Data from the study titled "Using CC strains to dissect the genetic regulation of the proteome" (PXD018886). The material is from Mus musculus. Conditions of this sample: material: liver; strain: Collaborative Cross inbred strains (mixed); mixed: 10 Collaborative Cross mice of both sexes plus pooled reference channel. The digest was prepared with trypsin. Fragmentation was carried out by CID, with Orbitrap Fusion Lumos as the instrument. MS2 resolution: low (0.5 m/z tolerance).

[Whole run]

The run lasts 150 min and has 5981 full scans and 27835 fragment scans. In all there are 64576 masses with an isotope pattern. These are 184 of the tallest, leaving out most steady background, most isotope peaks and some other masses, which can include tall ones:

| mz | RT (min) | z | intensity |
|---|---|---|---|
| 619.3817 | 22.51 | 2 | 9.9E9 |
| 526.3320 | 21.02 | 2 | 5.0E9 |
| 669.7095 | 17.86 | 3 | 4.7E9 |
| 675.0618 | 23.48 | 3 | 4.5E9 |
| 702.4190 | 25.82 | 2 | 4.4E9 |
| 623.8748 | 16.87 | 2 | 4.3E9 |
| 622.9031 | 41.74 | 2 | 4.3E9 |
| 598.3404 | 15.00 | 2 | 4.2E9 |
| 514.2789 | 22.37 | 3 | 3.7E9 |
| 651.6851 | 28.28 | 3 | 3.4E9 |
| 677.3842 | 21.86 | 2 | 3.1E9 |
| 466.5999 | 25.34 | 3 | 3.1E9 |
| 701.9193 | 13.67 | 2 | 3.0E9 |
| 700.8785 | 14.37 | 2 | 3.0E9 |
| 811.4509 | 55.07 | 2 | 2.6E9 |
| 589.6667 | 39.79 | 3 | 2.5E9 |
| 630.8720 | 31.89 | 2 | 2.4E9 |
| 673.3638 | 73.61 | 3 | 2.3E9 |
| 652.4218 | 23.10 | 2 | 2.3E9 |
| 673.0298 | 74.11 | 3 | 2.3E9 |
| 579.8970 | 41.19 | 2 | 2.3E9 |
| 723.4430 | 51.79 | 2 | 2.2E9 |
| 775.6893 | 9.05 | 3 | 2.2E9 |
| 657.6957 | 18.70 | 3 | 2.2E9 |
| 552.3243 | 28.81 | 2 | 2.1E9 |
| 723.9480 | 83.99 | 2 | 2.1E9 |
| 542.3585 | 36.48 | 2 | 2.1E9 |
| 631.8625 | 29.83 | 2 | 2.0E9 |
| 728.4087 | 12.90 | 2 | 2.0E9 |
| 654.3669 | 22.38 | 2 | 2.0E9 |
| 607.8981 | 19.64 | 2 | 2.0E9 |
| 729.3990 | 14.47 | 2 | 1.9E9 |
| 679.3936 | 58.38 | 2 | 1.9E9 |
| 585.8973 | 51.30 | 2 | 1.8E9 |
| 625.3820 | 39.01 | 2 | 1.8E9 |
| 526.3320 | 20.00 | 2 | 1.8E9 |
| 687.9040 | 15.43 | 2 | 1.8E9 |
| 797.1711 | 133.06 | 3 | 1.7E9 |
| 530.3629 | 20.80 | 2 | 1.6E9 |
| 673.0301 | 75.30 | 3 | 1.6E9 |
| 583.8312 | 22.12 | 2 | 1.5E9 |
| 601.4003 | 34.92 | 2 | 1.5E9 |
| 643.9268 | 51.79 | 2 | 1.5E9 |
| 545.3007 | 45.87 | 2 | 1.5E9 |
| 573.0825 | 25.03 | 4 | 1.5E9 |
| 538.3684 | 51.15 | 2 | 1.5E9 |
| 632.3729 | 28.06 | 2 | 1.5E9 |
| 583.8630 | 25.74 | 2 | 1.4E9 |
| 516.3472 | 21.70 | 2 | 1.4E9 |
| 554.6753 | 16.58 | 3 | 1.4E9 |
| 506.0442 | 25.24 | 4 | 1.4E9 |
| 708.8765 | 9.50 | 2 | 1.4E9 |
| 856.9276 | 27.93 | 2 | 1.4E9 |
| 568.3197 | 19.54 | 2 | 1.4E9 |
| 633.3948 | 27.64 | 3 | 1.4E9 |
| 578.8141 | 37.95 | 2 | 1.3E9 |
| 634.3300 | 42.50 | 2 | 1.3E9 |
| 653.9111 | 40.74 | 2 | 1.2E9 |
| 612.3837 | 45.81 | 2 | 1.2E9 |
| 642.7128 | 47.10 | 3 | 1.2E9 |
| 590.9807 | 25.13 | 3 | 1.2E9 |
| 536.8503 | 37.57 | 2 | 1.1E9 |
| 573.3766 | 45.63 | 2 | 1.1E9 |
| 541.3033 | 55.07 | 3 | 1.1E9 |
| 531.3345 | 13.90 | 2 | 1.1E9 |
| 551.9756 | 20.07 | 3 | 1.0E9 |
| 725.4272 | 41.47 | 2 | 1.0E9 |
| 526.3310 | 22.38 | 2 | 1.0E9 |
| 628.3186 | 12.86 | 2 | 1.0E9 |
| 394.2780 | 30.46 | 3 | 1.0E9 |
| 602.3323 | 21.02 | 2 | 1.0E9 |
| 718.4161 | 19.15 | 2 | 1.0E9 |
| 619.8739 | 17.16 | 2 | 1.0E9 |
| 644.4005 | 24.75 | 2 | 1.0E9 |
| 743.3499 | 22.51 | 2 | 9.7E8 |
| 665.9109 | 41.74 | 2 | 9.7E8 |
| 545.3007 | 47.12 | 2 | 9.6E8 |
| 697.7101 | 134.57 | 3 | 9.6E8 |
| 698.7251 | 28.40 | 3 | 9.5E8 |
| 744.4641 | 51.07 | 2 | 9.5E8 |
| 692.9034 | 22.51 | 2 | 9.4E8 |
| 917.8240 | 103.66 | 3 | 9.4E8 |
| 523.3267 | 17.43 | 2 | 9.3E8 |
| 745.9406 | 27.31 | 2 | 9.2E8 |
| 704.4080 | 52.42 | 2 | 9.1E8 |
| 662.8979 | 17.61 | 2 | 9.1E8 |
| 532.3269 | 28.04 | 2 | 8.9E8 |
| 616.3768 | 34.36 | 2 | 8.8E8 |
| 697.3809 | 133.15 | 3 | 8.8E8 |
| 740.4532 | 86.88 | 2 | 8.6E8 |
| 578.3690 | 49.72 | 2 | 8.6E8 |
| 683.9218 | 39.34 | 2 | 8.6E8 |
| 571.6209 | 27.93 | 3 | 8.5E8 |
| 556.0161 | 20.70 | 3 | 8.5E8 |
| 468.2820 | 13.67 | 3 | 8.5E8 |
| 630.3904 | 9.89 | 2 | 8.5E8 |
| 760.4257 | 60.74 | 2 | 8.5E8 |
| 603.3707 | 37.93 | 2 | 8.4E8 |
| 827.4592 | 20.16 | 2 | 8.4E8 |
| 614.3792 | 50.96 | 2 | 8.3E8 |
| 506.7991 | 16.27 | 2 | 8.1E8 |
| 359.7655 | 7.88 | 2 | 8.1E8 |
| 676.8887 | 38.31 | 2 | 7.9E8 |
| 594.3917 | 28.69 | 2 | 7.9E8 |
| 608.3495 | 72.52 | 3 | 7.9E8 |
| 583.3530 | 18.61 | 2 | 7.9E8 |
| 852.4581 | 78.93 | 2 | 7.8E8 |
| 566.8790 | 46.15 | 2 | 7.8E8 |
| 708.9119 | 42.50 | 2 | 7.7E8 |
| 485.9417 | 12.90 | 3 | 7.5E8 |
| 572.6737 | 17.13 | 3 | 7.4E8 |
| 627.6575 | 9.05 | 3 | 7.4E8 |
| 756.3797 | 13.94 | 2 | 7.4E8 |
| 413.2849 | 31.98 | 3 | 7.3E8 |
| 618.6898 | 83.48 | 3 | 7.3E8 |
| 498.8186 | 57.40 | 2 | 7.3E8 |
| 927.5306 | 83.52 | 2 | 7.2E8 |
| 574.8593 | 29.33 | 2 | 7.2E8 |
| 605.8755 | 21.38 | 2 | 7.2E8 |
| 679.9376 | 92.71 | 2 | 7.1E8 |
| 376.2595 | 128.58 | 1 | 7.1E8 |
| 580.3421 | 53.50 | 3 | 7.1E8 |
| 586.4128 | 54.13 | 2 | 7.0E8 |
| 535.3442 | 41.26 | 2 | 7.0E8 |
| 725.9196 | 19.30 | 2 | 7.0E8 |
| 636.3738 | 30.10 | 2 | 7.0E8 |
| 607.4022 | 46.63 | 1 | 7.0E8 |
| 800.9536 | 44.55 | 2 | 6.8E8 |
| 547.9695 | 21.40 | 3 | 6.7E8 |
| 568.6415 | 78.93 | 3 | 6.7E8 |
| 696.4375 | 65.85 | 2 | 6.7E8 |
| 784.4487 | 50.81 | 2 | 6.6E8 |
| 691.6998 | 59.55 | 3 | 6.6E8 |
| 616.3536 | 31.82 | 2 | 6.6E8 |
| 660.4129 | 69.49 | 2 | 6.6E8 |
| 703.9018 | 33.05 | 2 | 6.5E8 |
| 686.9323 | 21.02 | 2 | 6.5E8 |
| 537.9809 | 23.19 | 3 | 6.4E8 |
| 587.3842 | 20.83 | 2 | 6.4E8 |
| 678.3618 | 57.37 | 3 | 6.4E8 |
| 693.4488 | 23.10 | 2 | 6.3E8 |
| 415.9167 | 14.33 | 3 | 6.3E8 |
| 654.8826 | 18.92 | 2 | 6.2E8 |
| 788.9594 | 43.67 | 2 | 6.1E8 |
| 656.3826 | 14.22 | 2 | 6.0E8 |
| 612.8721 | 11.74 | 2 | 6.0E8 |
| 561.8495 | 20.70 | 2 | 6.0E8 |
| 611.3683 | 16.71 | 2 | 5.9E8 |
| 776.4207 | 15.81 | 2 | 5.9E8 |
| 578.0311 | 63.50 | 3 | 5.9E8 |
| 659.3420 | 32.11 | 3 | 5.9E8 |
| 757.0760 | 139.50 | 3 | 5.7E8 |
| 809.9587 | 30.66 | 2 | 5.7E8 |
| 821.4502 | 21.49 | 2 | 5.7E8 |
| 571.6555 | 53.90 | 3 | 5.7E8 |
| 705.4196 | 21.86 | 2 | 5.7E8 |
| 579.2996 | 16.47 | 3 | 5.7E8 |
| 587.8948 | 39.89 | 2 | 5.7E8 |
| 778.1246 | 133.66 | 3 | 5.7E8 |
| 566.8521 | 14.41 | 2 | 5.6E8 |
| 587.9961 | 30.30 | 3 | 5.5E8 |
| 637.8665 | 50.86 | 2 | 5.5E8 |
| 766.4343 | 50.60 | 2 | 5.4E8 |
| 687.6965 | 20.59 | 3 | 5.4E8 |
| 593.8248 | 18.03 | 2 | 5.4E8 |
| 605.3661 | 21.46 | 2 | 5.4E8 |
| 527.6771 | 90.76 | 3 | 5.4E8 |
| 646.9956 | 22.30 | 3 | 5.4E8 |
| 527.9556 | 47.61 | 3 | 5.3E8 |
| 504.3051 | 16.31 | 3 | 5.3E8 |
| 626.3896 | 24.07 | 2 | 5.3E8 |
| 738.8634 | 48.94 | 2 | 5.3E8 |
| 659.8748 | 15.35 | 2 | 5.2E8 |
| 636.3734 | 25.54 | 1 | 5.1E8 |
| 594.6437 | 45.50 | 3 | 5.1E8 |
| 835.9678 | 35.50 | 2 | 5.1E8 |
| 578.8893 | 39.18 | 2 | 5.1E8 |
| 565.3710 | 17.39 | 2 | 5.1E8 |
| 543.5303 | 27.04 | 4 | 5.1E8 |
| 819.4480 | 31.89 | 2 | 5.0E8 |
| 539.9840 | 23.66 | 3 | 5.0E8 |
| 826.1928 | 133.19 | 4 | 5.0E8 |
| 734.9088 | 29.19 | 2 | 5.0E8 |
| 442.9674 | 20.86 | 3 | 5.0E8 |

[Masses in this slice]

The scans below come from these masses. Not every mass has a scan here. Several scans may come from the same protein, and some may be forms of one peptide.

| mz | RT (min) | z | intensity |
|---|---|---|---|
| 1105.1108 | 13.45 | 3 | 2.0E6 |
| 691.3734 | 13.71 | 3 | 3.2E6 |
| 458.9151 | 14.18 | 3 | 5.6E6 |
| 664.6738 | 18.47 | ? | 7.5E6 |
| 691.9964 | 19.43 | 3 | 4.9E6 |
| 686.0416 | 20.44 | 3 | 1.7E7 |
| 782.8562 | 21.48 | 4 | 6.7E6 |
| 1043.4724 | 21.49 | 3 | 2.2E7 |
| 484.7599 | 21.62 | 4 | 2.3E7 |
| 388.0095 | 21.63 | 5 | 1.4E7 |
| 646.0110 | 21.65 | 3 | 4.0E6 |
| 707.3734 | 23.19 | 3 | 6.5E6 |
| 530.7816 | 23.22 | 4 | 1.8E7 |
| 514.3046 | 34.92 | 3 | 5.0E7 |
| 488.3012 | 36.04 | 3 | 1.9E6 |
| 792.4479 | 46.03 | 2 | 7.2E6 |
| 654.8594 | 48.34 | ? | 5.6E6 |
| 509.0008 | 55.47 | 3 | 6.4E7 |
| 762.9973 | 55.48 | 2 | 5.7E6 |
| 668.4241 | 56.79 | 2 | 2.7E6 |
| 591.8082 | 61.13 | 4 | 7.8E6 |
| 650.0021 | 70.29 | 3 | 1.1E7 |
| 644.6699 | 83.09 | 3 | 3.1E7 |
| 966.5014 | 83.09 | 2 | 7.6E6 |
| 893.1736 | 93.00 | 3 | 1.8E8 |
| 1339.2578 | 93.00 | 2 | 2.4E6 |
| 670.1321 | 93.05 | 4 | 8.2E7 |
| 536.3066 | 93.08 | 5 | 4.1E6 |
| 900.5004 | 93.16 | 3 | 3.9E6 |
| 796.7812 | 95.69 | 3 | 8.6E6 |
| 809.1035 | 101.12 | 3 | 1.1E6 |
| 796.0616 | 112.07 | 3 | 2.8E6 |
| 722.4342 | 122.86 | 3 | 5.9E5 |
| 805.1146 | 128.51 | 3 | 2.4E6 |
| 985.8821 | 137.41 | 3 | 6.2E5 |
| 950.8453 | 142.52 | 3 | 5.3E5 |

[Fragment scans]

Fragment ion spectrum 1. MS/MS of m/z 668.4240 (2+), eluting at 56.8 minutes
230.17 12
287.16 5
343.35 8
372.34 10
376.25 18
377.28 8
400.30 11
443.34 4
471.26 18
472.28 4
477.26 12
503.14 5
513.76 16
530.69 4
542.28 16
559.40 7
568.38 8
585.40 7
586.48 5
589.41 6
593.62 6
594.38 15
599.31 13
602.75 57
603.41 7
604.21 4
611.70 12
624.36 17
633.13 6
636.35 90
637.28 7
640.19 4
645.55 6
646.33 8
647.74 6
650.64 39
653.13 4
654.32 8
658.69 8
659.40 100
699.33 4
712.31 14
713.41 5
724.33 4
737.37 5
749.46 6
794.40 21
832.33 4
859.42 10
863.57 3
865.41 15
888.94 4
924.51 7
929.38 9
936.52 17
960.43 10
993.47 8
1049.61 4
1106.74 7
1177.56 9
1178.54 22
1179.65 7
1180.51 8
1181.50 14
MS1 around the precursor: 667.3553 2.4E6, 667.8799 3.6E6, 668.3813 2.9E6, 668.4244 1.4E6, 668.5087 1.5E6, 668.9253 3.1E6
Sequence: [TMT6plex]-GLAAGLFTK[TMT6plex] (99%)
Source protein: Aldehyde dehydrogenase 1A1 (Aldh1a1, P24549)
Assignments: 287.16 (b1) | 372.34 (a2) | 376.25 (y1) | 400.30 (b2) | 443.34 (a3) | 471.26 (b3) | 472.28 (b3 isotope) | 477.26 (y2) | 542.28 (b4) | 599.31 (b5) | 624.36 (y3) | 659.40 (prec-H2O++) | 712.31 (b6) | 713.41 (b6 isotope) | 737.37 (y4) | 794.40 (y5) | 859.42 (b7) | 865.41 (y6) | 936.52 (y7) | 960.43 (b8) | 1049.61 (y8)

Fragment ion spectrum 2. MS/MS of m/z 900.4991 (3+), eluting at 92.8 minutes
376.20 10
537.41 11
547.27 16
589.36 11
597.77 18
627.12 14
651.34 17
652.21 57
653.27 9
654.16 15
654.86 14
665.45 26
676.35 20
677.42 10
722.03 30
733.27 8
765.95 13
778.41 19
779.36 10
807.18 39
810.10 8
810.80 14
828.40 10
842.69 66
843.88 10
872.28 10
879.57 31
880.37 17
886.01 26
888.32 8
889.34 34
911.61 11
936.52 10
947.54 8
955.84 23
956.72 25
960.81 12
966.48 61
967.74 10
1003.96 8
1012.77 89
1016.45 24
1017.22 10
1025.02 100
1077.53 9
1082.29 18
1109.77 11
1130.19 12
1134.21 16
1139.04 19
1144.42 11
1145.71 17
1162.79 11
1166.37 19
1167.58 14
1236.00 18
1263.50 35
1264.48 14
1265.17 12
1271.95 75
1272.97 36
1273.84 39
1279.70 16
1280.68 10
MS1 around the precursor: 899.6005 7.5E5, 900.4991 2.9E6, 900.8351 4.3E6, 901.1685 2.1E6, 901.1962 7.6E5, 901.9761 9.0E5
Sequence: no confident match

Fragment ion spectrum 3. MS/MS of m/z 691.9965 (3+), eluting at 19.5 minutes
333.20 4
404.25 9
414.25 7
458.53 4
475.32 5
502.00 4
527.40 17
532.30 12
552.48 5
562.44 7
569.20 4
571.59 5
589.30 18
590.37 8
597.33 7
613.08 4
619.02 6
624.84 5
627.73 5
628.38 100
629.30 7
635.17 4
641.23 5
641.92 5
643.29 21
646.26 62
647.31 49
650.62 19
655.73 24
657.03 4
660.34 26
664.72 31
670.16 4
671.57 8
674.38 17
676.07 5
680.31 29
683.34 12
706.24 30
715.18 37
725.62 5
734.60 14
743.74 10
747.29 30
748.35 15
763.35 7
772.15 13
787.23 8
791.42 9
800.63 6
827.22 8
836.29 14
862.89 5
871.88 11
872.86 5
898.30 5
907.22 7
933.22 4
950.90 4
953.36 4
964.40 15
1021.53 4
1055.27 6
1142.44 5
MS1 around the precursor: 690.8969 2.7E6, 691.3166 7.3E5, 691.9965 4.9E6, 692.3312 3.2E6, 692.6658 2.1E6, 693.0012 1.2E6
Sequence: unidentified

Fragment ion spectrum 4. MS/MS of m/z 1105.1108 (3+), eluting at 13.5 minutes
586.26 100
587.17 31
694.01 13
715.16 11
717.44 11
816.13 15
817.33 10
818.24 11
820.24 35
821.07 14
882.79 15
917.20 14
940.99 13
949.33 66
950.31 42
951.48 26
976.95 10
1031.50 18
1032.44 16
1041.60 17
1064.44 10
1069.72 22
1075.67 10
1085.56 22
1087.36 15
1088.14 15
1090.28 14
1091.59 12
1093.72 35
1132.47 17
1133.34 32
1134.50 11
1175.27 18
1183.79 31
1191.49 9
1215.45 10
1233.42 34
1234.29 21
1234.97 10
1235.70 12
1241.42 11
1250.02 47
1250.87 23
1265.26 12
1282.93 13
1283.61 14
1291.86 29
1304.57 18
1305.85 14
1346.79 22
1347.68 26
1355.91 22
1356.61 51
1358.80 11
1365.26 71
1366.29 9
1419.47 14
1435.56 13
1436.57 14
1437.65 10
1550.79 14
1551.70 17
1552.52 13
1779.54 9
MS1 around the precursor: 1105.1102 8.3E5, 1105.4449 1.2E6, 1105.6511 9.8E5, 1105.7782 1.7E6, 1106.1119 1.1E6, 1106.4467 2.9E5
Sequence: [TMT6plex]-ENSMEEPEEMDSQDAETTNTTEPMDHS (99%)
Source protein: Deubiquitinating protein VCPIP1 (Vcpip1, Q8CDG3)
Assignments: 586.26 (y5) | 587.17 (y5 isotope) | 715.16 (y6) | 717.44 (y13++) | 816.13 (y7) | 820.24 (b5) | 821.07 (b5 isotope) | 917.20 (y8) | 940.99 (b14++) | 949.33 (b6) | 950.31 (b6 isotope) | 1031.50 (y9) | 1091.59 (b17++) | 1132.47 (y10) | 1215.45 (y11-H2O) | 1233.42 (y11) | 1234.29 (y11 isotope) | 1304.57 (b9) | 1435.56 (b10) | 1436.57 (b10 isotope)

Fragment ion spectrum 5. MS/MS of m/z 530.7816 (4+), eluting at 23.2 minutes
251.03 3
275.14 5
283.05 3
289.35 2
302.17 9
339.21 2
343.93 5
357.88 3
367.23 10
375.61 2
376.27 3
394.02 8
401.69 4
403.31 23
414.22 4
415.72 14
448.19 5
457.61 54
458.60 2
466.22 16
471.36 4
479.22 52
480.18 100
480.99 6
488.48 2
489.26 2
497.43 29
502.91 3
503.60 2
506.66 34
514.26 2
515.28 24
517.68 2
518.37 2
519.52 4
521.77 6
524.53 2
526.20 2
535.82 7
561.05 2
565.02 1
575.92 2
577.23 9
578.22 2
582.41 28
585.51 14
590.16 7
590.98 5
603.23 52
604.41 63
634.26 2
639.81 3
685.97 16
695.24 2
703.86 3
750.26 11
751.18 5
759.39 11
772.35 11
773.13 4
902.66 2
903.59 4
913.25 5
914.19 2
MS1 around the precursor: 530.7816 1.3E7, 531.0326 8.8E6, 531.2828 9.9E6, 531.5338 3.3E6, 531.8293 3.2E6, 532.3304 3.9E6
Sequence: [TMT6plex]-HPLHQDLHYFPFRPS (99%)
Source protein: Phytanoyl-CoA dioxygenase, peroxisomal (Phyh, O35386)
Assignments: 302.17 (y5++) | 367.23 (b1) | 403.31 (b8+++) | 457.61 (y7++ or b9+++) | 479.22 (b6++) | 506.66 (b10+++) | 515.28 (y12+++) | 535.82 (b7++) | 577.23 (b3) | 578.22 (b3 isotope) | 582.41 (y9++) | 585.51 (y14+++) | 603.23 (y5) | 604.41 (b8++) | 639.81 (y10++) | 685.97 (b9++) | 703.86 (y11++) | 750.26 (y6) | 751.18 (y6 isotope) | 759.39 (b10++) | 772.35 (y12++) | 913.25 (y7) | 914.19 (y7 isotope)

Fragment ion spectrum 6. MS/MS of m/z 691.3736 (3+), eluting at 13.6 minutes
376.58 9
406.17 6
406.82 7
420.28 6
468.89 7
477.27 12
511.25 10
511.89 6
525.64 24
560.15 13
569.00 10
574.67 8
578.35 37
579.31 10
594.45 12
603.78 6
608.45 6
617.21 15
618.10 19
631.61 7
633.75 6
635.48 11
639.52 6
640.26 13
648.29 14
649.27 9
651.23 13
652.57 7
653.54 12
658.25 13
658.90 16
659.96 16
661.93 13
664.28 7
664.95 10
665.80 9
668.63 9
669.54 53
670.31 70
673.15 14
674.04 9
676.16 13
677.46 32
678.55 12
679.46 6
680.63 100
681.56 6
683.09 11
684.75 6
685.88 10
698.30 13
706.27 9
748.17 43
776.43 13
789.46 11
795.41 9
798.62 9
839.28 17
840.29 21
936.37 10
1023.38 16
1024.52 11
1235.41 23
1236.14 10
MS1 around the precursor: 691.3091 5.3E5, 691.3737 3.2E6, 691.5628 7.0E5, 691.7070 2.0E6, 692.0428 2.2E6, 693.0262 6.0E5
Sequence: [TMT6plex]-PM[Oxidation]GNGHPISC[Carbamidomethyl]VVTTK[TMT6plex] (98%)
Source protein: Ethanolamine-phosphate phospho-lyase (Etnppl, Q8BWU8)
Assignments: 420.28 (b6++) | 477.27 (y2) | 525.64 (b8++) | 569.00 (y8++ or b9++) | 578.35 (y3) | 579.31 (y3 isotope) | 608.45 (y9-H2O++) | 617.21 (y9++ or a4) | 677.46 (y4) | 678.55 (y4 isotope) | 685.88 (y10++) | 698.30 (b11++) | 748.17 (b12++) | 776.43 (y5) | 789.46 (b13-H2O++) | 798.62 (b13++) | 839.28 (b6) | 936.37 (y6 or b7) | 1023.38 (y7) | 1024.52 (y7 isotope)

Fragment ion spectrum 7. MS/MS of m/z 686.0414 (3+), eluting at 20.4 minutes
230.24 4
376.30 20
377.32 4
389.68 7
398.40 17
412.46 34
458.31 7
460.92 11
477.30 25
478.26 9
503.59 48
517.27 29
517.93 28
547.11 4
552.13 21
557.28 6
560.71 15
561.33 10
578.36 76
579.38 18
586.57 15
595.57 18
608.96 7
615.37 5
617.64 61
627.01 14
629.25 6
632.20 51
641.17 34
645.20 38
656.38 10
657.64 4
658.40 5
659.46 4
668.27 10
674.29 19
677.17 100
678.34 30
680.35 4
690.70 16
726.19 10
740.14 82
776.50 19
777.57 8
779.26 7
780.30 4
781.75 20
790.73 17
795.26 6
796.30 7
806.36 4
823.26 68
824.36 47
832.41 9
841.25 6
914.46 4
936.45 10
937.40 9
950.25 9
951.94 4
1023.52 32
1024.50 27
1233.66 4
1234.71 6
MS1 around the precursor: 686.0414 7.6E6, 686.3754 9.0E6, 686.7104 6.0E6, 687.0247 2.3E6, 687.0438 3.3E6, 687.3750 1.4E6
Relative to scan 6, this peptide measures about 16.00 Da lighter. The peaks in common include that scan's y2, y3, y5 and y7. Moved by the same mass, divided by the ion's charge: that scan's b6 to 823.26, b6++ to 412.46, b8++ to 517.27, b11++ to 690.70, b12++ to 740.14.
Sequence: [TMT6plex]-PMGNGHPISC[Carbamidomethyl]VVTTK[TMT6plex] (99%)
Source protein: Ethanolamine-phosphate phospho-lyase (Etnppl, Q8BWU8)
Assignments: 376.30 (y1) | 377.32 (y1 isotope) | 412.46 (b6++) | 458.31 (b2) | 460.92 (b7++) | 477.30 (y2) | 478.26 (y2 isotope) | 517.27 (b8++) | 560.71 (b9++) | 578.36 (y3) | 579.38 (y3 isotope) | 617.64 (y9++) | 629.25 (b4) | 641.17 (b10++) | 658.40 (a5) | 668.27 (b5-H2O) | 690.70 (b11++) | 740.14 (b12++) | 776.50 (y5) | 777.57 (y5 isotope) | 790.73 (b13++ or y13-H2O++) | 806.36 (b6-NH3) | 823.26 (b6) | 824.36 (b6 isotope) | 832.41 (b14-NH3++ or b14-H2O++) | 936.45 (y6) | 1023.52 (y7) | 1233.66 (y9)

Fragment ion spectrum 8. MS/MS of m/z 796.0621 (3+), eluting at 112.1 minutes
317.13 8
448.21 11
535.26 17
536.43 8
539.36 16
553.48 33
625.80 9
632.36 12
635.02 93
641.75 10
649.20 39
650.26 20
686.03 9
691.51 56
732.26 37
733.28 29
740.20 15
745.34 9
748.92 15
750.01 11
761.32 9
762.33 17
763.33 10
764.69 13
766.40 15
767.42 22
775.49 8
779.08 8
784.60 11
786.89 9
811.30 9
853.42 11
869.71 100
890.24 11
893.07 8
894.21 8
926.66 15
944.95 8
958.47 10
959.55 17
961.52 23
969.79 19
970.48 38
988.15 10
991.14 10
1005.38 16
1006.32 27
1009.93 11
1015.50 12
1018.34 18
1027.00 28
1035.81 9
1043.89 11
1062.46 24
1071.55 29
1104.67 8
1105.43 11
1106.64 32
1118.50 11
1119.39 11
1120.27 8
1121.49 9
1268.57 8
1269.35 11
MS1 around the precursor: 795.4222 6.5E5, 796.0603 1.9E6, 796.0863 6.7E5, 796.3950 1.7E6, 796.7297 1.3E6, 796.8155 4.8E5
Sequence: [TMT6plex]-GATSWPEFYIDQLNSMAAR (99%)
Source protein: Disheveled-associated activator of morphogenesis 1 (Daam1, Q8BPM0)
Assignments: 317.13 (y3) | 448.21 (y4) | 535.26 (y5) | 536.43 (y5 isotope) | 553.48 (b8++) | 625.80 (b9-H2O++) | 635.02 (b9++) | 641.75 (y11++) | 649.20 (y6) | 650.26 (y6 isotope) | 691.51 (b10++) | 732.26 (b5) | 745.34 (y7-NH3) | 748.92 (b11++) | 762.33 (y7) | 763.33 (y7 isotope) | 811.30 (b6-H2O) | 869.71 (b13++) | 890.24 (y8) | 926.66 (b14++) | 958.47 (b7) | 970.48 (b15++) | 1005.38 (y9) | 1105.43 (b8) | 1106.64 (b18++) | 1118.50 (y10) | 1268.57 (b9)

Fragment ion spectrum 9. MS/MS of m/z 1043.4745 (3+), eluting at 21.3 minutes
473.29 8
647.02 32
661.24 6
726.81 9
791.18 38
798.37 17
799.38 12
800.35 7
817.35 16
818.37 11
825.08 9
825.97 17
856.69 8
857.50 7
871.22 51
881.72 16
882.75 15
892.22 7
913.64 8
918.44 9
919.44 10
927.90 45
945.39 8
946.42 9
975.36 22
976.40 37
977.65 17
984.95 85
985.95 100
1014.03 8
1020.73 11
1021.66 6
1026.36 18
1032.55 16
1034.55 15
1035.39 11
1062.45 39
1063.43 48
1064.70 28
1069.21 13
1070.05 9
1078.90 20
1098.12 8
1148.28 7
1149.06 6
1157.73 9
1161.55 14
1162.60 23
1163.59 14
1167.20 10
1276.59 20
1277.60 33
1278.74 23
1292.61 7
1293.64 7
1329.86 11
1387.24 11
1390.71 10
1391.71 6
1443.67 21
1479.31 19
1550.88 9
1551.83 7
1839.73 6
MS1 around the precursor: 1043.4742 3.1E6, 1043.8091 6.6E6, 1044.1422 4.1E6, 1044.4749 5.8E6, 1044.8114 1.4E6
Sequence: [TMT6plex]-AISC[Carbamidomethyl]HFGSSDC[Carbamidomethyl]QC[Carbamidomethyl]IDVSGTSQENIAR (99%)
Source protein: Phytanoyl-CoA dioxygenase, peroxisomal (Phyh, O35386)
Assignments: 661.24 (b4) | 726.81 (b11++) | 798.37 (b5) | 817.35 (y7) | 818.37 (y7 isotope) | 918.44 (y8) | 919.44 (y16++) | 945.39 (b6) | 975.36 (y9) | 1020.73 (y18++) | 1062.45 (y10) | 1161.55 (y11) | 1276.59 (y12)

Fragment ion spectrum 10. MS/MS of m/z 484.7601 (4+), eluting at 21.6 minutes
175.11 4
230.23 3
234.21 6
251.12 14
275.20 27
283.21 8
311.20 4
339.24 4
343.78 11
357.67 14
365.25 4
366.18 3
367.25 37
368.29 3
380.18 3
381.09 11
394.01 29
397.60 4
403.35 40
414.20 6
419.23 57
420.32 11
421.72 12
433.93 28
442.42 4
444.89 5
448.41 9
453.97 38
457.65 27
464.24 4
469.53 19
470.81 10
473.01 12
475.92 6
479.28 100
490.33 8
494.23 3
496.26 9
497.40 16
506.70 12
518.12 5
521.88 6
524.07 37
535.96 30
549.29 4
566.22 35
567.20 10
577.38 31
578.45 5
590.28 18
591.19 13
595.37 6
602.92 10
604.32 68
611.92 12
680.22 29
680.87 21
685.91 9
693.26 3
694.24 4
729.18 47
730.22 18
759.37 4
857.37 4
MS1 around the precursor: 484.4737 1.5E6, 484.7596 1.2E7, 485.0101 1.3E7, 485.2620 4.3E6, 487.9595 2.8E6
Relative to scan 5, the neutral mass is about 184.09 Da lighter. Recurring here: scan 5's b3, b6++, b7++, b8++, b8+++, b9++, b10++ and b10+++. Moved by the same mass, divided by the ion's charge: that scan's y5 to 419.23 (y3 here), y6 to 566.22 (y4 here), y7 to 729.18 (y5 here), y9++ to 490.33 (y7++ here), y11++ to 611.92 (y9++ here).
Sequence: [TMT6plex]-HPLHQDLHYFPFR (99%)
Source protein: Phytanoyl-CoA dioxygenase, peroxisomal (Phyh, O35386)
Assignments: 175.11 (y1) | 339.24 (a1) | 357.67 (b4++ or b7+++) | 367.25 (b1) | 368.29 (b1 isotope) | 403.35 (b8+++) | 419.23 (y3) | 420.32 (y3 isotope) | 421.72 (b5++) | 433.93 (y6++) | 453.97 (y10+++) | 457.65 (b9+++) | 464.24 (b2) | 479.28 (b6++) | 490.33 (y7++) | 506.70 (b10+++) | 524.07 (y12+++) | 535.96 (b7++) | 566.22 (y4) | 567.20 (y4 isotope) | 577.38 (b3) | 578.45 (b3 isotope) | 602.92 (y9-H2O++) | 604.32 (b8++) | 611.92 (y9++) | 680.22 (y10++) | 685.91 (b9++) | 729.18 (y5) | 730.22 (y5 isotope) | 759.37 (b10++)

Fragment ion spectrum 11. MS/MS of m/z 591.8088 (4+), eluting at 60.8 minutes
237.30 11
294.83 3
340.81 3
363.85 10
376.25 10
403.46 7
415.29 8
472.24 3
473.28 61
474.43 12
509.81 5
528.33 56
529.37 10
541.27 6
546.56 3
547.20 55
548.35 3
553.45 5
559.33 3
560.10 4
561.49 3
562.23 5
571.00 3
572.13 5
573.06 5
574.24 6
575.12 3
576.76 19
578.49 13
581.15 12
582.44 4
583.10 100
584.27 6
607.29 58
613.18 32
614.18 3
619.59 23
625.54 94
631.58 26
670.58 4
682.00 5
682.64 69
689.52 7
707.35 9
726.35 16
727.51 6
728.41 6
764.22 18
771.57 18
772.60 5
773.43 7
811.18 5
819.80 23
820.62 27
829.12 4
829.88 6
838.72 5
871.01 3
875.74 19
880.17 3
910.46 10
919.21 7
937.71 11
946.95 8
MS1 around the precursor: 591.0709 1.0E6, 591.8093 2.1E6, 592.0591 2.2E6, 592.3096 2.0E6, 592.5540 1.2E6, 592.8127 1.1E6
Sequence: unknown

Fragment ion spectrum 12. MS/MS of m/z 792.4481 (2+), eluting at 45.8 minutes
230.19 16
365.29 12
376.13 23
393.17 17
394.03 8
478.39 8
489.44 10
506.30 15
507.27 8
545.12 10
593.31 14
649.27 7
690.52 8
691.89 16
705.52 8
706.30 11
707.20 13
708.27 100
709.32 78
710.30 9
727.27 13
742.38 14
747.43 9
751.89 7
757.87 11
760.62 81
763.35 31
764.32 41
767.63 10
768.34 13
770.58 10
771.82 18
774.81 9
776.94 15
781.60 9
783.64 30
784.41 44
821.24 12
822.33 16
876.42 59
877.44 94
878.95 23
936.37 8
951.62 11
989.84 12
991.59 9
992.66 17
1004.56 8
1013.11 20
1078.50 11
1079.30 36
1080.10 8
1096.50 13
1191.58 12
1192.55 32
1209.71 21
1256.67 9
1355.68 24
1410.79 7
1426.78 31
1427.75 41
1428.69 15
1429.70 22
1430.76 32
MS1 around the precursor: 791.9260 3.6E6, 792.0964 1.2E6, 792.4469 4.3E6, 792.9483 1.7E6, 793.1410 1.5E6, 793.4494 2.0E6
Sequence: [TMT6plex]-YLSDLGGC[Carbamidomethyl]IK[TMT6plex] (99%)
Source protein: Aldehyde dehydrogenase 1A1 (Aldh1a1, P24549)
Assignments: 365.29 (a1) | 376.13 (y1) | 393.17 (b1) | 478.39 (a2) | 506.30 (b2) | 593.31 (b3) | 649.27 (y3) | 706.30 (y4) | 708.27 (b4) | 763.35 (y5) | 783.64 (prec-H2O++) | 784.41 (prec-NH3++) | 821.24 (b5) | 876.42 (y6) | 991.59 (y7) | 1078.50 (y8) | 1191.58 (y9)

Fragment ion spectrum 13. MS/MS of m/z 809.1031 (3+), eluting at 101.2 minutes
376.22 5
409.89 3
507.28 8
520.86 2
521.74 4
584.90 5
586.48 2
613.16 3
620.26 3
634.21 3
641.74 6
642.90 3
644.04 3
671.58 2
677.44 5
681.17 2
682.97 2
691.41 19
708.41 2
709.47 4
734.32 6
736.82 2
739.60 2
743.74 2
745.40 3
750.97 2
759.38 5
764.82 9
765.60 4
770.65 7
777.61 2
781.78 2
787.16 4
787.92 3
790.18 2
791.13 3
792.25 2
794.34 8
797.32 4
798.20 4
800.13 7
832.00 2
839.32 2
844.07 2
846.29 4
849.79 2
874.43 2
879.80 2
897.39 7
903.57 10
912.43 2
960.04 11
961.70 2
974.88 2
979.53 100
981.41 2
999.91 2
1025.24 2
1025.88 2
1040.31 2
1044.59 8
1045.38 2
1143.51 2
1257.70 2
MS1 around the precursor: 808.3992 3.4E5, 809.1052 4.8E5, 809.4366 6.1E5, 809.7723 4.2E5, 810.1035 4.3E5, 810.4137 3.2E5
Sequence: [TMT6plex]-GLPHMFQQGGVFYNIMK[TMT6plex] (99%)
Source protein: Deubiquitinating protein VCPIP1 (Vcpip1, Q8CDG3)
Assignments: 376.22 (y1) | 507.28 (y2) | 584.90 (b8++) | 634.21 (b4) | 691.41 (b11++) | 734.32 (y4) | 764.82 (b12++) | 897.39 (y5) | 903.57 (b14++) | 912.43 (b6) | 960.04 (b15++) | 1044.59 (y6) | 1143.51 (y7) | 1257.70 (y9)

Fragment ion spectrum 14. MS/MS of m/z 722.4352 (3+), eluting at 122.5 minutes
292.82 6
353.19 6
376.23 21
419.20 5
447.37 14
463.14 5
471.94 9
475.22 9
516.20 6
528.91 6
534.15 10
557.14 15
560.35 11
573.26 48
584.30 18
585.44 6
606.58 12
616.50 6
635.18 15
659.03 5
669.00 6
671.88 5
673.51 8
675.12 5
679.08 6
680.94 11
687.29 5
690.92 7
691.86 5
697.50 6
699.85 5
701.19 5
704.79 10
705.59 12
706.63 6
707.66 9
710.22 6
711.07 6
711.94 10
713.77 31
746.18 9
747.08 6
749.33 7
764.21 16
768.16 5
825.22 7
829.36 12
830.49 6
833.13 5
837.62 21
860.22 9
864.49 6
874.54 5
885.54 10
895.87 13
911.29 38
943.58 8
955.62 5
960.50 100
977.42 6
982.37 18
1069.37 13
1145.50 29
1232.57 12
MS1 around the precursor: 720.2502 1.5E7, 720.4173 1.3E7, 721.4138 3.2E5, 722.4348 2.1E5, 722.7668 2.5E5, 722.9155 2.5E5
Sequence: [TMT6plex]-GLTWAALLGVEGAIHAK[TMT6plex] (90%)
Source protein: TBC domain-containing protein kinase-like protein (Tbck, Q8BM85)
Assignments: 292.82 (y3++) | 376.23 (y1) | 447.37 (y2) | 471.94 (b7++) | 557.14 (b9++) | 584.30 (y3) | 585.44 (y3 isotope) | 606.58 (b10++) | 669.00 (y11++) | 687.29 (b4) | 697.50 (y4) | 704.79 (y12++) | 829.36 (b6) | 830.49 (b6 isotope) | 833.13 (y14++) | 860.22 (b15++) | 895.87 (b16++)

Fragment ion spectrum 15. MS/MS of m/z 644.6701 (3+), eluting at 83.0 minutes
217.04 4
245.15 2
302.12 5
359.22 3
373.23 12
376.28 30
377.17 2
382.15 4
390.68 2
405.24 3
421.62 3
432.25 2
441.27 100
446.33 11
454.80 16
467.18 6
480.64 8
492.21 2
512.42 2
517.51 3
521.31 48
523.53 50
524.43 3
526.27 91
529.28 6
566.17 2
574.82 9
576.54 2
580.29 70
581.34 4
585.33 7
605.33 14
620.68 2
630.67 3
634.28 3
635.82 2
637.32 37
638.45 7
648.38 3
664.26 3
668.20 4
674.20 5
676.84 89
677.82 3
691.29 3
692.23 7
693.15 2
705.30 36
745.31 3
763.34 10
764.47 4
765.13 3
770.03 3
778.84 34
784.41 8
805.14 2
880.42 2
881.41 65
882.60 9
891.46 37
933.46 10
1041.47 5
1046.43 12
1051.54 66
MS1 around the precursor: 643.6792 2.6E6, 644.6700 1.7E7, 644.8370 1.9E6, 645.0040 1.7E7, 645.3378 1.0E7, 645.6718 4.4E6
Sequence: [TMT6plex]-MMLSAQC[Carbamidomethyl]PFGGFK[TMT6plex] (99%)
Source protein: Aldehyde dehydrogenase 1A1 (Aldh1a1, P24549)
Assignments: 359.22 (y1-NH3) | 376.28 (y1) | 377.17 (y1 isotope) | 441.27 (y6++) | 446.33 (b6++) | 492.21 (b2) | 521.31 (y7++) | 526.27 (b7++) | 574.82 (b8++) | 580.29 (y3) | 581.34 (y3 isotope) | 585.33 (y8++) | 605.33 (b3) | 637.32 (y4) | 638.45 (y4 isotope) | 648.38 (b9++) | 676.84 (b10++) | 705.30 (b11++) | 763.34 (b5) | 764.47 (b5 isotope) | 778.84 (b12++) | 784.41 (y5) | 881.41 (y6) | 882.60 (y6 isotope) | 891.46 (b6) | 1041.47 (y7) | 1051.54 (b7)

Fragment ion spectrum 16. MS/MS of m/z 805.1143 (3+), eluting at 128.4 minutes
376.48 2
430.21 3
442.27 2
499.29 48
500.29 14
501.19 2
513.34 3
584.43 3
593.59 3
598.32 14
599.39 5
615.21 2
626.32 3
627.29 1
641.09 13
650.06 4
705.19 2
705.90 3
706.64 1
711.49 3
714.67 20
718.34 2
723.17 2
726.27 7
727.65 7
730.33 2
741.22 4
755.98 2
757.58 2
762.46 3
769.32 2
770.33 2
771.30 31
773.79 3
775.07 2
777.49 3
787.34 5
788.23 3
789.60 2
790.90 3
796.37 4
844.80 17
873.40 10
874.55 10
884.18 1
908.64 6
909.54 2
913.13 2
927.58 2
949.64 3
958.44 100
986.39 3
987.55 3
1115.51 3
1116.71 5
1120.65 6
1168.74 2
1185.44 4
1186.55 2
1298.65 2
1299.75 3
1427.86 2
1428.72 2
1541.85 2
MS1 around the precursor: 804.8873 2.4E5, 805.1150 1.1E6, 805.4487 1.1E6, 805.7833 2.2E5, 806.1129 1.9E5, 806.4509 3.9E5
Sequence: [TMT6plex]-VLALGNEDGSIEIFQVPNLR (99%)
Source protein: Gem-associated protein 5 (Gemin5, Q8BX17)
Assignments: 499.29 (y4) | 500.29 (y4 isotope) | 513.34 (b3) | 584.43 (b10-H2O++) | 598.32 (y5) | 599.39 (y5 isotope) | 626.32 (b4) | 627.29 (b4 isotope) | 641.09 (b11-H2O++) | 714.67 (b12++) | 726.27 (y6) | 771.30 (b13++) | 844.80 (b14++) | 873.40 (y7) | 958.44 (b16++) | 1115.51 (y9) | 1185.44 (b10) | 1186.55 (b10 isotope) | 1298.65 (b11)

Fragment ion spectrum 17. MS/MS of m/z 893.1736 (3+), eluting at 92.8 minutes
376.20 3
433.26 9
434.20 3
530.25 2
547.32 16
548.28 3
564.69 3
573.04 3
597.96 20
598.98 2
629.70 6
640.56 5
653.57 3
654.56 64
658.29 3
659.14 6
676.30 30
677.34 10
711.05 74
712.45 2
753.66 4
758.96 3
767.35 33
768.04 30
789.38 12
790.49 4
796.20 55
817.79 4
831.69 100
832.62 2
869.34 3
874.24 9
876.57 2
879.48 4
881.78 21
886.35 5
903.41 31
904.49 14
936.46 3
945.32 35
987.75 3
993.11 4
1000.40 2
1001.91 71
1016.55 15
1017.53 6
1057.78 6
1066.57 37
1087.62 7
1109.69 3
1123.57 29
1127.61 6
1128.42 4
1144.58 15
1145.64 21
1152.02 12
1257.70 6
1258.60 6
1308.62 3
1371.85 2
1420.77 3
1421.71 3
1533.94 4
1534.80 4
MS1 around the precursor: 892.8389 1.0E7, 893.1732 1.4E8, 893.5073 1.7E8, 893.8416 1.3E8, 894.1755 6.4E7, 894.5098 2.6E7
Sequence: [TMT6plex]-GHLDNISNNLLIGAINIENGK[TMT6plex] (99%)
Source protein: Aconitate hydratase, mitochondrial (Aco2, Q99KI0)
Assignments: 376.20 (y1) | 433.26 (y2) | 434.20 (y2 isotope) | 530.25 (y3-NH3) | 547.32 (y3) | 548.28 (y3 isotope) | 597.96 (b9++) | 654.56 (b10++) | 658.29 (y4-H2O) | 676.30 (y4) | 677.34 (y4 isotope) | 711.05 (b11++) | 767.35 (b12++) | 789.38 (y5) | 796.20 (b13++) | 831.69 (b14++) | 879.48 (b6) | 903.41 (y6) | 904.49 (y6 isotope) | 945.32 (b16++) | 1001.91 (b17++) | 1016.55 (y7) | 1017.53 (y7 isotope) | 1066.57 (b18++) | 1087.62 (y8) | 1123.57 (b19++) | 1144.58 (y9) | 1152.02 (b20++) | 1257.70 (y10) | 1420.77 (b11) | 1421.71 (b11 isotope) | 1533.94 (b12) | 1534.80 (b12 isotope)

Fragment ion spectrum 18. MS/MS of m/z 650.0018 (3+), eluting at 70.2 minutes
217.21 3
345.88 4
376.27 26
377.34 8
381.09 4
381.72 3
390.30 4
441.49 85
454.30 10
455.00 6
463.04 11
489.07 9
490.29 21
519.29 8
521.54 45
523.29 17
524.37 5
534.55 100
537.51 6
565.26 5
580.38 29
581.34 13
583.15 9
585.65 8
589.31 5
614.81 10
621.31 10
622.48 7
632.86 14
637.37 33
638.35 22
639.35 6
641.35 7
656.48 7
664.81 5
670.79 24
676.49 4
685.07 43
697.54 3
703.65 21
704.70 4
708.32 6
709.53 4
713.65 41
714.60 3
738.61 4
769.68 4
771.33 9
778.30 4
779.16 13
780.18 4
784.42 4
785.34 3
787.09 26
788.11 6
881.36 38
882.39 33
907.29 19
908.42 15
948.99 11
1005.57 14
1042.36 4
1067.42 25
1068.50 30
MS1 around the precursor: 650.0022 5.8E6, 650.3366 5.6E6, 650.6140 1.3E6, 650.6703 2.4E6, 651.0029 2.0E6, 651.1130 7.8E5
Against scan 15, this peptide measures about 16.00 Da heavier. The peaks in common include that scan's y1, y3, y4, y5, y6, y6++ and y7++. Shifted by that mass, divided by the ion's charge: that scan's b3 to 621.31, b5 to 779.16, b6 to 907.29, b6++ to 454.30, b7 to 1067.42.
Sequence: [TMT6plex]-M[Oxidation]MLSAQC[Carbamidomethyl]PFGGFK[TMT6plex] (90%) / [TMT6plex]-MM[Oxidation]LSAQC[Carbamidomethyl]PFGGFK[TMT6plex] (10%)
Source protein: Aldehyde dehydrogenase 1A1 (Aldh1a1, P24549)
Assignments (first sequence): 376.27 (y1) | 377.34 (y1 isotope) | 441.49 (y6++) | 454.30 (b6++) | 490.29 (b2-H2O) | 521.54 (y7++) | 523.29 (y2) | 524.37 (y2 isotope) | 534.55 (b7++) | 580.38 (y3) | 581.34 (y3 isotope) | 583.15 (b8++) | 621.31 (b3) | 637.37 (y4) | 656.48 (b9++) | 685.07 (b10++) | 708.32 (b4) | 713.65 (b11++) | 779.16 (b5) | 780.18 (b5 isotope) | 784.42 (y5) | 787.09 (b12++) | 881.36 (y6) | 907.29 (b6) | 1067.42 (b7)

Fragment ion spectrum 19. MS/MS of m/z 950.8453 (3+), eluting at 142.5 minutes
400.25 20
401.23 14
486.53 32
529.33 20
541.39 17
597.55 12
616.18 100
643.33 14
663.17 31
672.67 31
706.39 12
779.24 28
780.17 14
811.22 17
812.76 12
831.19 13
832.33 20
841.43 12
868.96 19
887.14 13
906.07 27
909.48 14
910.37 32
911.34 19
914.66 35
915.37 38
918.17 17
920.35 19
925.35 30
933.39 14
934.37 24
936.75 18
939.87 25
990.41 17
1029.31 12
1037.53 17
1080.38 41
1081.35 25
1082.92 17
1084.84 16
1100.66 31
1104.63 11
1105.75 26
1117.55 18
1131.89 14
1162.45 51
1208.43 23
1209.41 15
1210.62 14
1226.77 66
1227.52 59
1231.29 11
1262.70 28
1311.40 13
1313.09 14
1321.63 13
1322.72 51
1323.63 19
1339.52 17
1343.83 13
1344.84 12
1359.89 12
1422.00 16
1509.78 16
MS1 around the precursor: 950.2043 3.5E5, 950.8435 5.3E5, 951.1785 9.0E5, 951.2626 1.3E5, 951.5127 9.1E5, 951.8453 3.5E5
Sequence: [TMT6plex]-VSC[Carbamidomethyl]SPASAQLLSVLQGLMHLEPAGR (99%)
Source protein: Inverted formin-2 (Inf2, Q0GNC1)
Assignments: 400.25 (y4) | 529.33 (y5) | 663.17 (b4) | 779.24 (y7) | 780.17 (y7 isotope) | 811.22 (y15++) | 831.19 (b6) | 841.43 (y24+++) | 910.37 (y8) | 911.34 (y8 isotope) | 914.66 (b16++) | 918.17 (b7) | 1080.38 (y10) | 1081.35 (y10 isotope) | 1117.55 (b9) | 1208.43 (y11) | 1209.41 (y11 isotope) | 1321.63 (y12)

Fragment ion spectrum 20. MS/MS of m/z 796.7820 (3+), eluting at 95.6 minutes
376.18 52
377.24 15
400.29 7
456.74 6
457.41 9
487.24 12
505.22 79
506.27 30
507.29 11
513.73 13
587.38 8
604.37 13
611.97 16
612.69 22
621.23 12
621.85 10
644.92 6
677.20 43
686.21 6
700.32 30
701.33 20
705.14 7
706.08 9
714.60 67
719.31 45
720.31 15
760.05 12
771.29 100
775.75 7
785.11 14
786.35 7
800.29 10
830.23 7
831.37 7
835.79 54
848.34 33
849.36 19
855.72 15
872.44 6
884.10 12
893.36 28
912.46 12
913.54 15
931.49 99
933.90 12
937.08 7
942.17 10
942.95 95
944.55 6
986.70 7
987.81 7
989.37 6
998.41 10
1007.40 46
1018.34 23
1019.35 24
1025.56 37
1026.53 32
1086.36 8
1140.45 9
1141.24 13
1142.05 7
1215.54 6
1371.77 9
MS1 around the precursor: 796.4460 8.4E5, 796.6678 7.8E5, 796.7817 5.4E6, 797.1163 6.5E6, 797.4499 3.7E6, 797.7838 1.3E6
Sequence: [TMT6plex]-AGQTLVLLDTEGLEDVEK[TMT6plex] (99%)
Source protein: Guanylate-binding protein 2 (Gbp2, Q9Z0E6) (or a close relative)
Assignments: 376.18 (y1) | 377.24 (y1 isotope) | 400.29 (b6++) | 456.74 (b7++) | 487.24 (y2-H2O) | 505.22 (y2) | 506.27 (y2 isotope) | 604.37 (y3) | 621.23 (b10++) | 700.32 (b5) | 714.60 (b12++) | 719.31 (y4) | 720.31 (y4 isotope) | 771.29 (b13++) | 831.37 (y5-NH3) | 835.79 (b14++) | 848.34 (y5) | 849.36 (y5 isotope) | 884.10 (b15-H2O++) | 912.46 (b7) | 942.95 (b16++) | 1007.40 (b17++) | 1018.34 (y7) | 1025.56 (b8) | 1140.45 (b9)

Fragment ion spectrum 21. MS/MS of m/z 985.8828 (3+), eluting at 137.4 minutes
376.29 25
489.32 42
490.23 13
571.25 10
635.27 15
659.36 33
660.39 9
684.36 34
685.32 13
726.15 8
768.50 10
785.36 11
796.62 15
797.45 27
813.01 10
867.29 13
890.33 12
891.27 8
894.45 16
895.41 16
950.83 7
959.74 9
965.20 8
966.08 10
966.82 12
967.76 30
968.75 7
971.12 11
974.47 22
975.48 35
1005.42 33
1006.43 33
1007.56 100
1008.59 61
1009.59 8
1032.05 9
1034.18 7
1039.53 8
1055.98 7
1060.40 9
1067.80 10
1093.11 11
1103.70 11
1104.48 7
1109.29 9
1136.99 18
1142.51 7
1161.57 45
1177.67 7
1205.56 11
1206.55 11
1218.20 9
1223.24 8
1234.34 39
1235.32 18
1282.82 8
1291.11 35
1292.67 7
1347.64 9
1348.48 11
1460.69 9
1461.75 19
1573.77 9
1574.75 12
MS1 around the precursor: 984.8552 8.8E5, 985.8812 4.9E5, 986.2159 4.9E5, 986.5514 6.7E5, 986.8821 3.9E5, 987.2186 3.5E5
Sequence: [TMT6plex]-VLEIPLLPENNMSASIDC[Carbamidomethyl]AGILK[TMT6plex] (99%)
Source protein: Nuclear factor of activated T-cells, cytoplasmic 3 (Nfatc3, P97305)
Assignments: 376.29 (y1) | 489.32 (y2) | 490.23 (y2 isotope) | 571.25 (b3) | 659.36 (y4) | 660.39 (y4 isotope) | 684.36 (b4) | 685.32 (b4 isotope) | 797.45 (b12++) | 890.33 (y6) | 891.27 (y6 isotope) | 894.45 (b6) | 966.08 (y16-H2O++) | 975.48 (y16++) | 1005.42 (y7) | 1007.56 (b7) | 1008.59 (b7 isotope) | 1136.99 (y19++) | 1177.67 (b20++) | 1205.56 (y9) | 1234.34 (b21++) | 1291.11 (b22++) | 1347.64 (b10) | 1461.75 (b11) | 1574.75 (b12-H2O)

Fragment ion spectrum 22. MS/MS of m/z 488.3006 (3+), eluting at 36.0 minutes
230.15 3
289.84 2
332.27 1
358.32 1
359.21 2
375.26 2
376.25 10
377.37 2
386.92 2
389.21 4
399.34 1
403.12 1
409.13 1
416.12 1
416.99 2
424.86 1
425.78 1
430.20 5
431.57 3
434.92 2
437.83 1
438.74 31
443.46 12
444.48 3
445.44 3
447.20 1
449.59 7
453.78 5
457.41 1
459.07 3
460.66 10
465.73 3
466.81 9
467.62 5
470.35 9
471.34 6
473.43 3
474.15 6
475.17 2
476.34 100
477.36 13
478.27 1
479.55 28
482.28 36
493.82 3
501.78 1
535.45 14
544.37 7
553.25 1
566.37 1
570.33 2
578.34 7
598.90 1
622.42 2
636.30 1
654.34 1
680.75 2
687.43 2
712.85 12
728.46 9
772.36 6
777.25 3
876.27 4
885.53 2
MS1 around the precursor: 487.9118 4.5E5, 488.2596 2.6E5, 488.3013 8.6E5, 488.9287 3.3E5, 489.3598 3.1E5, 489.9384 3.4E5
Sequence: [TMT6plex]-QVLSDLTTK[TMT6plex] (99%)
Source protein: Ufm1-specific protease 2 (Ufsp2, Q99K23)
Assignments: 376.25 (y1) | 377.37 (y1 isotope) | 386.92 (b5++) | 438.74 (y6-NH3++ or y6-H2O++) | 443.46 (b6++) | 482.28 (prec-H2O+++) | 493.82 (b7++) | 535.45 (b8-H2O++) | 578.34 (y3) | 772.36 (b5) | 885.53 (b6)

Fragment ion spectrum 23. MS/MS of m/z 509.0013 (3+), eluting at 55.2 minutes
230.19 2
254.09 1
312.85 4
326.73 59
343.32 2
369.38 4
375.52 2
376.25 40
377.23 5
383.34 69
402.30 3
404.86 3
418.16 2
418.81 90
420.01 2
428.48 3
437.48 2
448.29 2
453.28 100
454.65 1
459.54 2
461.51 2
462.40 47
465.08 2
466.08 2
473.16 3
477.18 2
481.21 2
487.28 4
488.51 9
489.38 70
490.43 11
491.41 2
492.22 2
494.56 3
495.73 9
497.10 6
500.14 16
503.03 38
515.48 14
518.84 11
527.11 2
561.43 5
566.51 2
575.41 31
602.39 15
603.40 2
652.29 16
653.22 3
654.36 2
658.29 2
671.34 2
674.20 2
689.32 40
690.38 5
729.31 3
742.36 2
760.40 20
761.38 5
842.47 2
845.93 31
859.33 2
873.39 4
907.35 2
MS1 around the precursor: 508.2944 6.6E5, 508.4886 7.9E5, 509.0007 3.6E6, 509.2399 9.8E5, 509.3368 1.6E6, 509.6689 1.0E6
Sequence: [TMT6plex]-TALHLASLIK[TMT6plex] (99%)
Source protein: Aldehyde dehydrogenase 1A1 (Aldh1a1, P24549)
Assignments: 326.73 (b4++) | 376.25 (y1) | 377.23 (y1 isotope) | 383.34 (b5++) | 402.30 (b2) | 418.81 (b6++) | 437.48 (y6++) | 453.28 (b7-H2O++) | 462.40 (b7++) | 487.28 (a3) | 489.38 (y2) | 490.43 (y2 isotope) | 503.03 (prec-H2O+++) | 515.48 (b3) | 518.84 (b8++) | 575.41 (b9++) | 602.39 (y3) | 603.40 (y3 isotope) | 652.29 (b4) | 653.22 (b4 isotope) | 689.32 (y4) | 690.38 (y4 isotope) | 760.40 (y5) | 761.38 (y5 isotope)

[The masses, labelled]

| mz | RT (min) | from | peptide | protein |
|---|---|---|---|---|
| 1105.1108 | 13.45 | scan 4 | [TMT6plex]-ENSMEEPEEMDSQDAETTNTTEPMDHS | Vcpip1 |
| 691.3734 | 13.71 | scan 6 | [TMT6plex]-PM[Oxidation]GNGHPISC[Carbamidomethyl]VVTTK[TMT6plex] | Etnppl |
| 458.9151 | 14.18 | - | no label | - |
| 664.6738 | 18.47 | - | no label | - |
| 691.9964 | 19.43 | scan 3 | no label | - |
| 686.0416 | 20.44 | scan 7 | [TMT6plex]-PMGNGHPISC[Carbamidomethyl]VVTTK[TMT6plex] | Etnppl |
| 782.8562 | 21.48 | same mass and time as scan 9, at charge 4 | [TMT6plex]-AISC[Carbamidomethyl]HFGSSDC[Carbamidomethyl]QC[Carbamidomethyl]IDVSGTSQENIAR | Phyh |
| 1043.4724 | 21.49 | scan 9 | [TMT6plex]-AISC[Carbamidomethyl]HFGSSDC[Carbamidomethyl]QC[Carbamidomethyl]IDVSGTSQENIAR | Phyh |
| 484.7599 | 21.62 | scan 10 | [TMT6plex]-HPLHQDLHYFPFR | Phyh |
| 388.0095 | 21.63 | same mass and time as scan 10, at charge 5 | [TMT6plex]-HPLHQDLHYFPFR | Phyh |
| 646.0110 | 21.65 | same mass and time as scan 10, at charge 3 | [TMT6plex]-HPLHQDLHYFPFR | Phyh |
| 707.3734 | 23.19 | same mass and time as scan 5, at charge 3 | [TMT6plex]-HPLHQDLHYFPFRPS | Phyh |
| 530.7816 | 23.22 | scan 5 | [TMT6plex]-HPLHQDLHYFPFRPS | Phyh |
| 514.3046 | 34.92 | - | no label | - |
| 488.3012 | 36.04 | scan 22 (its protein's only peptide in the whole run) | [TMT6plex]-QVLSDLTTK[TMT6plex] | Ufsp2 (rests on one peptide) |
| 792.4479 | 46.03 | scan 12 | [TMT6plex]-YLSDLGGC[Carbamidomethyl]IK[TMT6plex] | Aldh1a1 |
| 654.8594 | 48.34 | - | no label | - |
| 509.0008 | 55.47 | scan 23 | [TMT6plex]-TALHLASLIK[TMT6plex] | Aldh1a1 |
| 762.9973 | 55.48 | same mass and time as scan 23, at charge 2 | [TMT6plex]-TALHLASLIK[TMT6plex] | Aldh1a1 |
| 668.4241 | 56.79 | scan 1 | [TMT6plex]-GLAAGLFTK[TMT6plex] | Aldh1a1 |
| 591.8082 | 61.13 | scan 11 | no label | - |
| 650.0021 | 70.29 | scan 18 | [TMT6plex]-M[Oxidation]MLSAQC[Carbamidomethyl]PFGGFK[TMT6plex] (site uncertain) | Aldh1a1 |
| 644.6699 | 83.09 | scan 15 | [TMT6plex]-MMLSAQC[Carbamidomethyl]PFGGFK[TMT6plex] | Aldh1a1 |
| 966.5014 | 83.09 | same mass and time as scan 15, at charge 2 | [TMT6plex]-MMLSAQC[Carbamidomethyl]PFGGFK[TMT6plex] | Aldh1a1 |
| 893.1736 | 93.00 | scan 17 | [TMT6plex]-GHLDNISNNLLIGAINIENGK[TMT6plex] | Aco2 |
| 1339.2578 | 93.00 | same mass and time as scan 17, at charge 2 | [TMT6plex]-GHLDNISNNLLIGAINIENGK[TMT6plex] | Aco2 |
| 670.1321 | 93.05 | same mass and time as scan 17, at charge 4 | [TMT6plex]-GHLDNISNNLLIGAINIENGK[TMT6plex] | Aco2 |
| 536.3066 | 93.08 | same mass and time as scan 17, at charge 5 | [TMT6plex]-GHLDNISNNLLIGAINIENGK[TMT6plex] | Aco2 |
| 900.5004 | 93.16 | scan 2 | no label | - |
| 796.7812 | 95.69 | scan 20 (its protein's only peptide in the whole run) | [TMT6plex]-AGQTLVLLDTEGLEDVEK[TMT6plex] | Gbp2 (or a close relative) (rests on one peptide) |
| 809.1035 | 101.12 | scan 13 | [TMT6plex]-GLPHMFQQGGVFYNIMK[TMT6plex] | Vcpip1 |
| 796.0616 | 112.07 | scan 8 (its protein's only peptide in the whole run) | [TMT6plex]-GATSWPEFYIDQLNSMAAR | Daam1 (rests on one peptide) |
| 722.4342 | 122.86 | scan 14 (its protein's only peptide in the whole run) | [TMT6plex]-GLTWAALLGVEGAIHAK[TMT6plex] | Tbck (rests on one peptide) |
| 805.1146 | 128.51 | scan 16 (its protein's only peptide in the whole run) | [TMT6plex]-VLALGNEDGSIEIFQVPNLR | Gemin5 (rests on one peptide) |
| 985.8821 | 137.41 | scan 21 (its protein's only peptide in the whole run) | [TMT6plex]-VLEIPLLPENNMSASIDC[Carbamidomethyl]AGILK[TMT6plex] | Nfatc3 (rests on one peptide) |
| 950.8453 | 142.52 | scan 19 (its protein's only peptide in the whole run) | [TMT6plex]-VSC[Carbamidomethyl]SPASAQLLSVLQGLMHLEPAGR | Inf2 (rests on one peptide) |

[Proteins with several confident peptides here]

- Scans 1, 12, 15, 18 and 23: 4 peptides of Aldehyde dehydrogenase 1A1 (Aldh1a1, P24549). These scans cover residues 119-128, 201-210, 427-435 and 458-470 of its 501 residues.
- Scans 4 and 13: 2 peptides of Deubiquitinating protein VCPIP1 (Vcpip1, Q8CDG3). These scans cover residues 912-928 and 1194-1220 of its 1220 residues.
- Scans 5, 9 and 10: 3 peptides of Phytanoyl-CoA dioxygenase, peroxisomal (Phyh, O35386). These scans cover residues 172-186 and 277-302 of its 338 residues.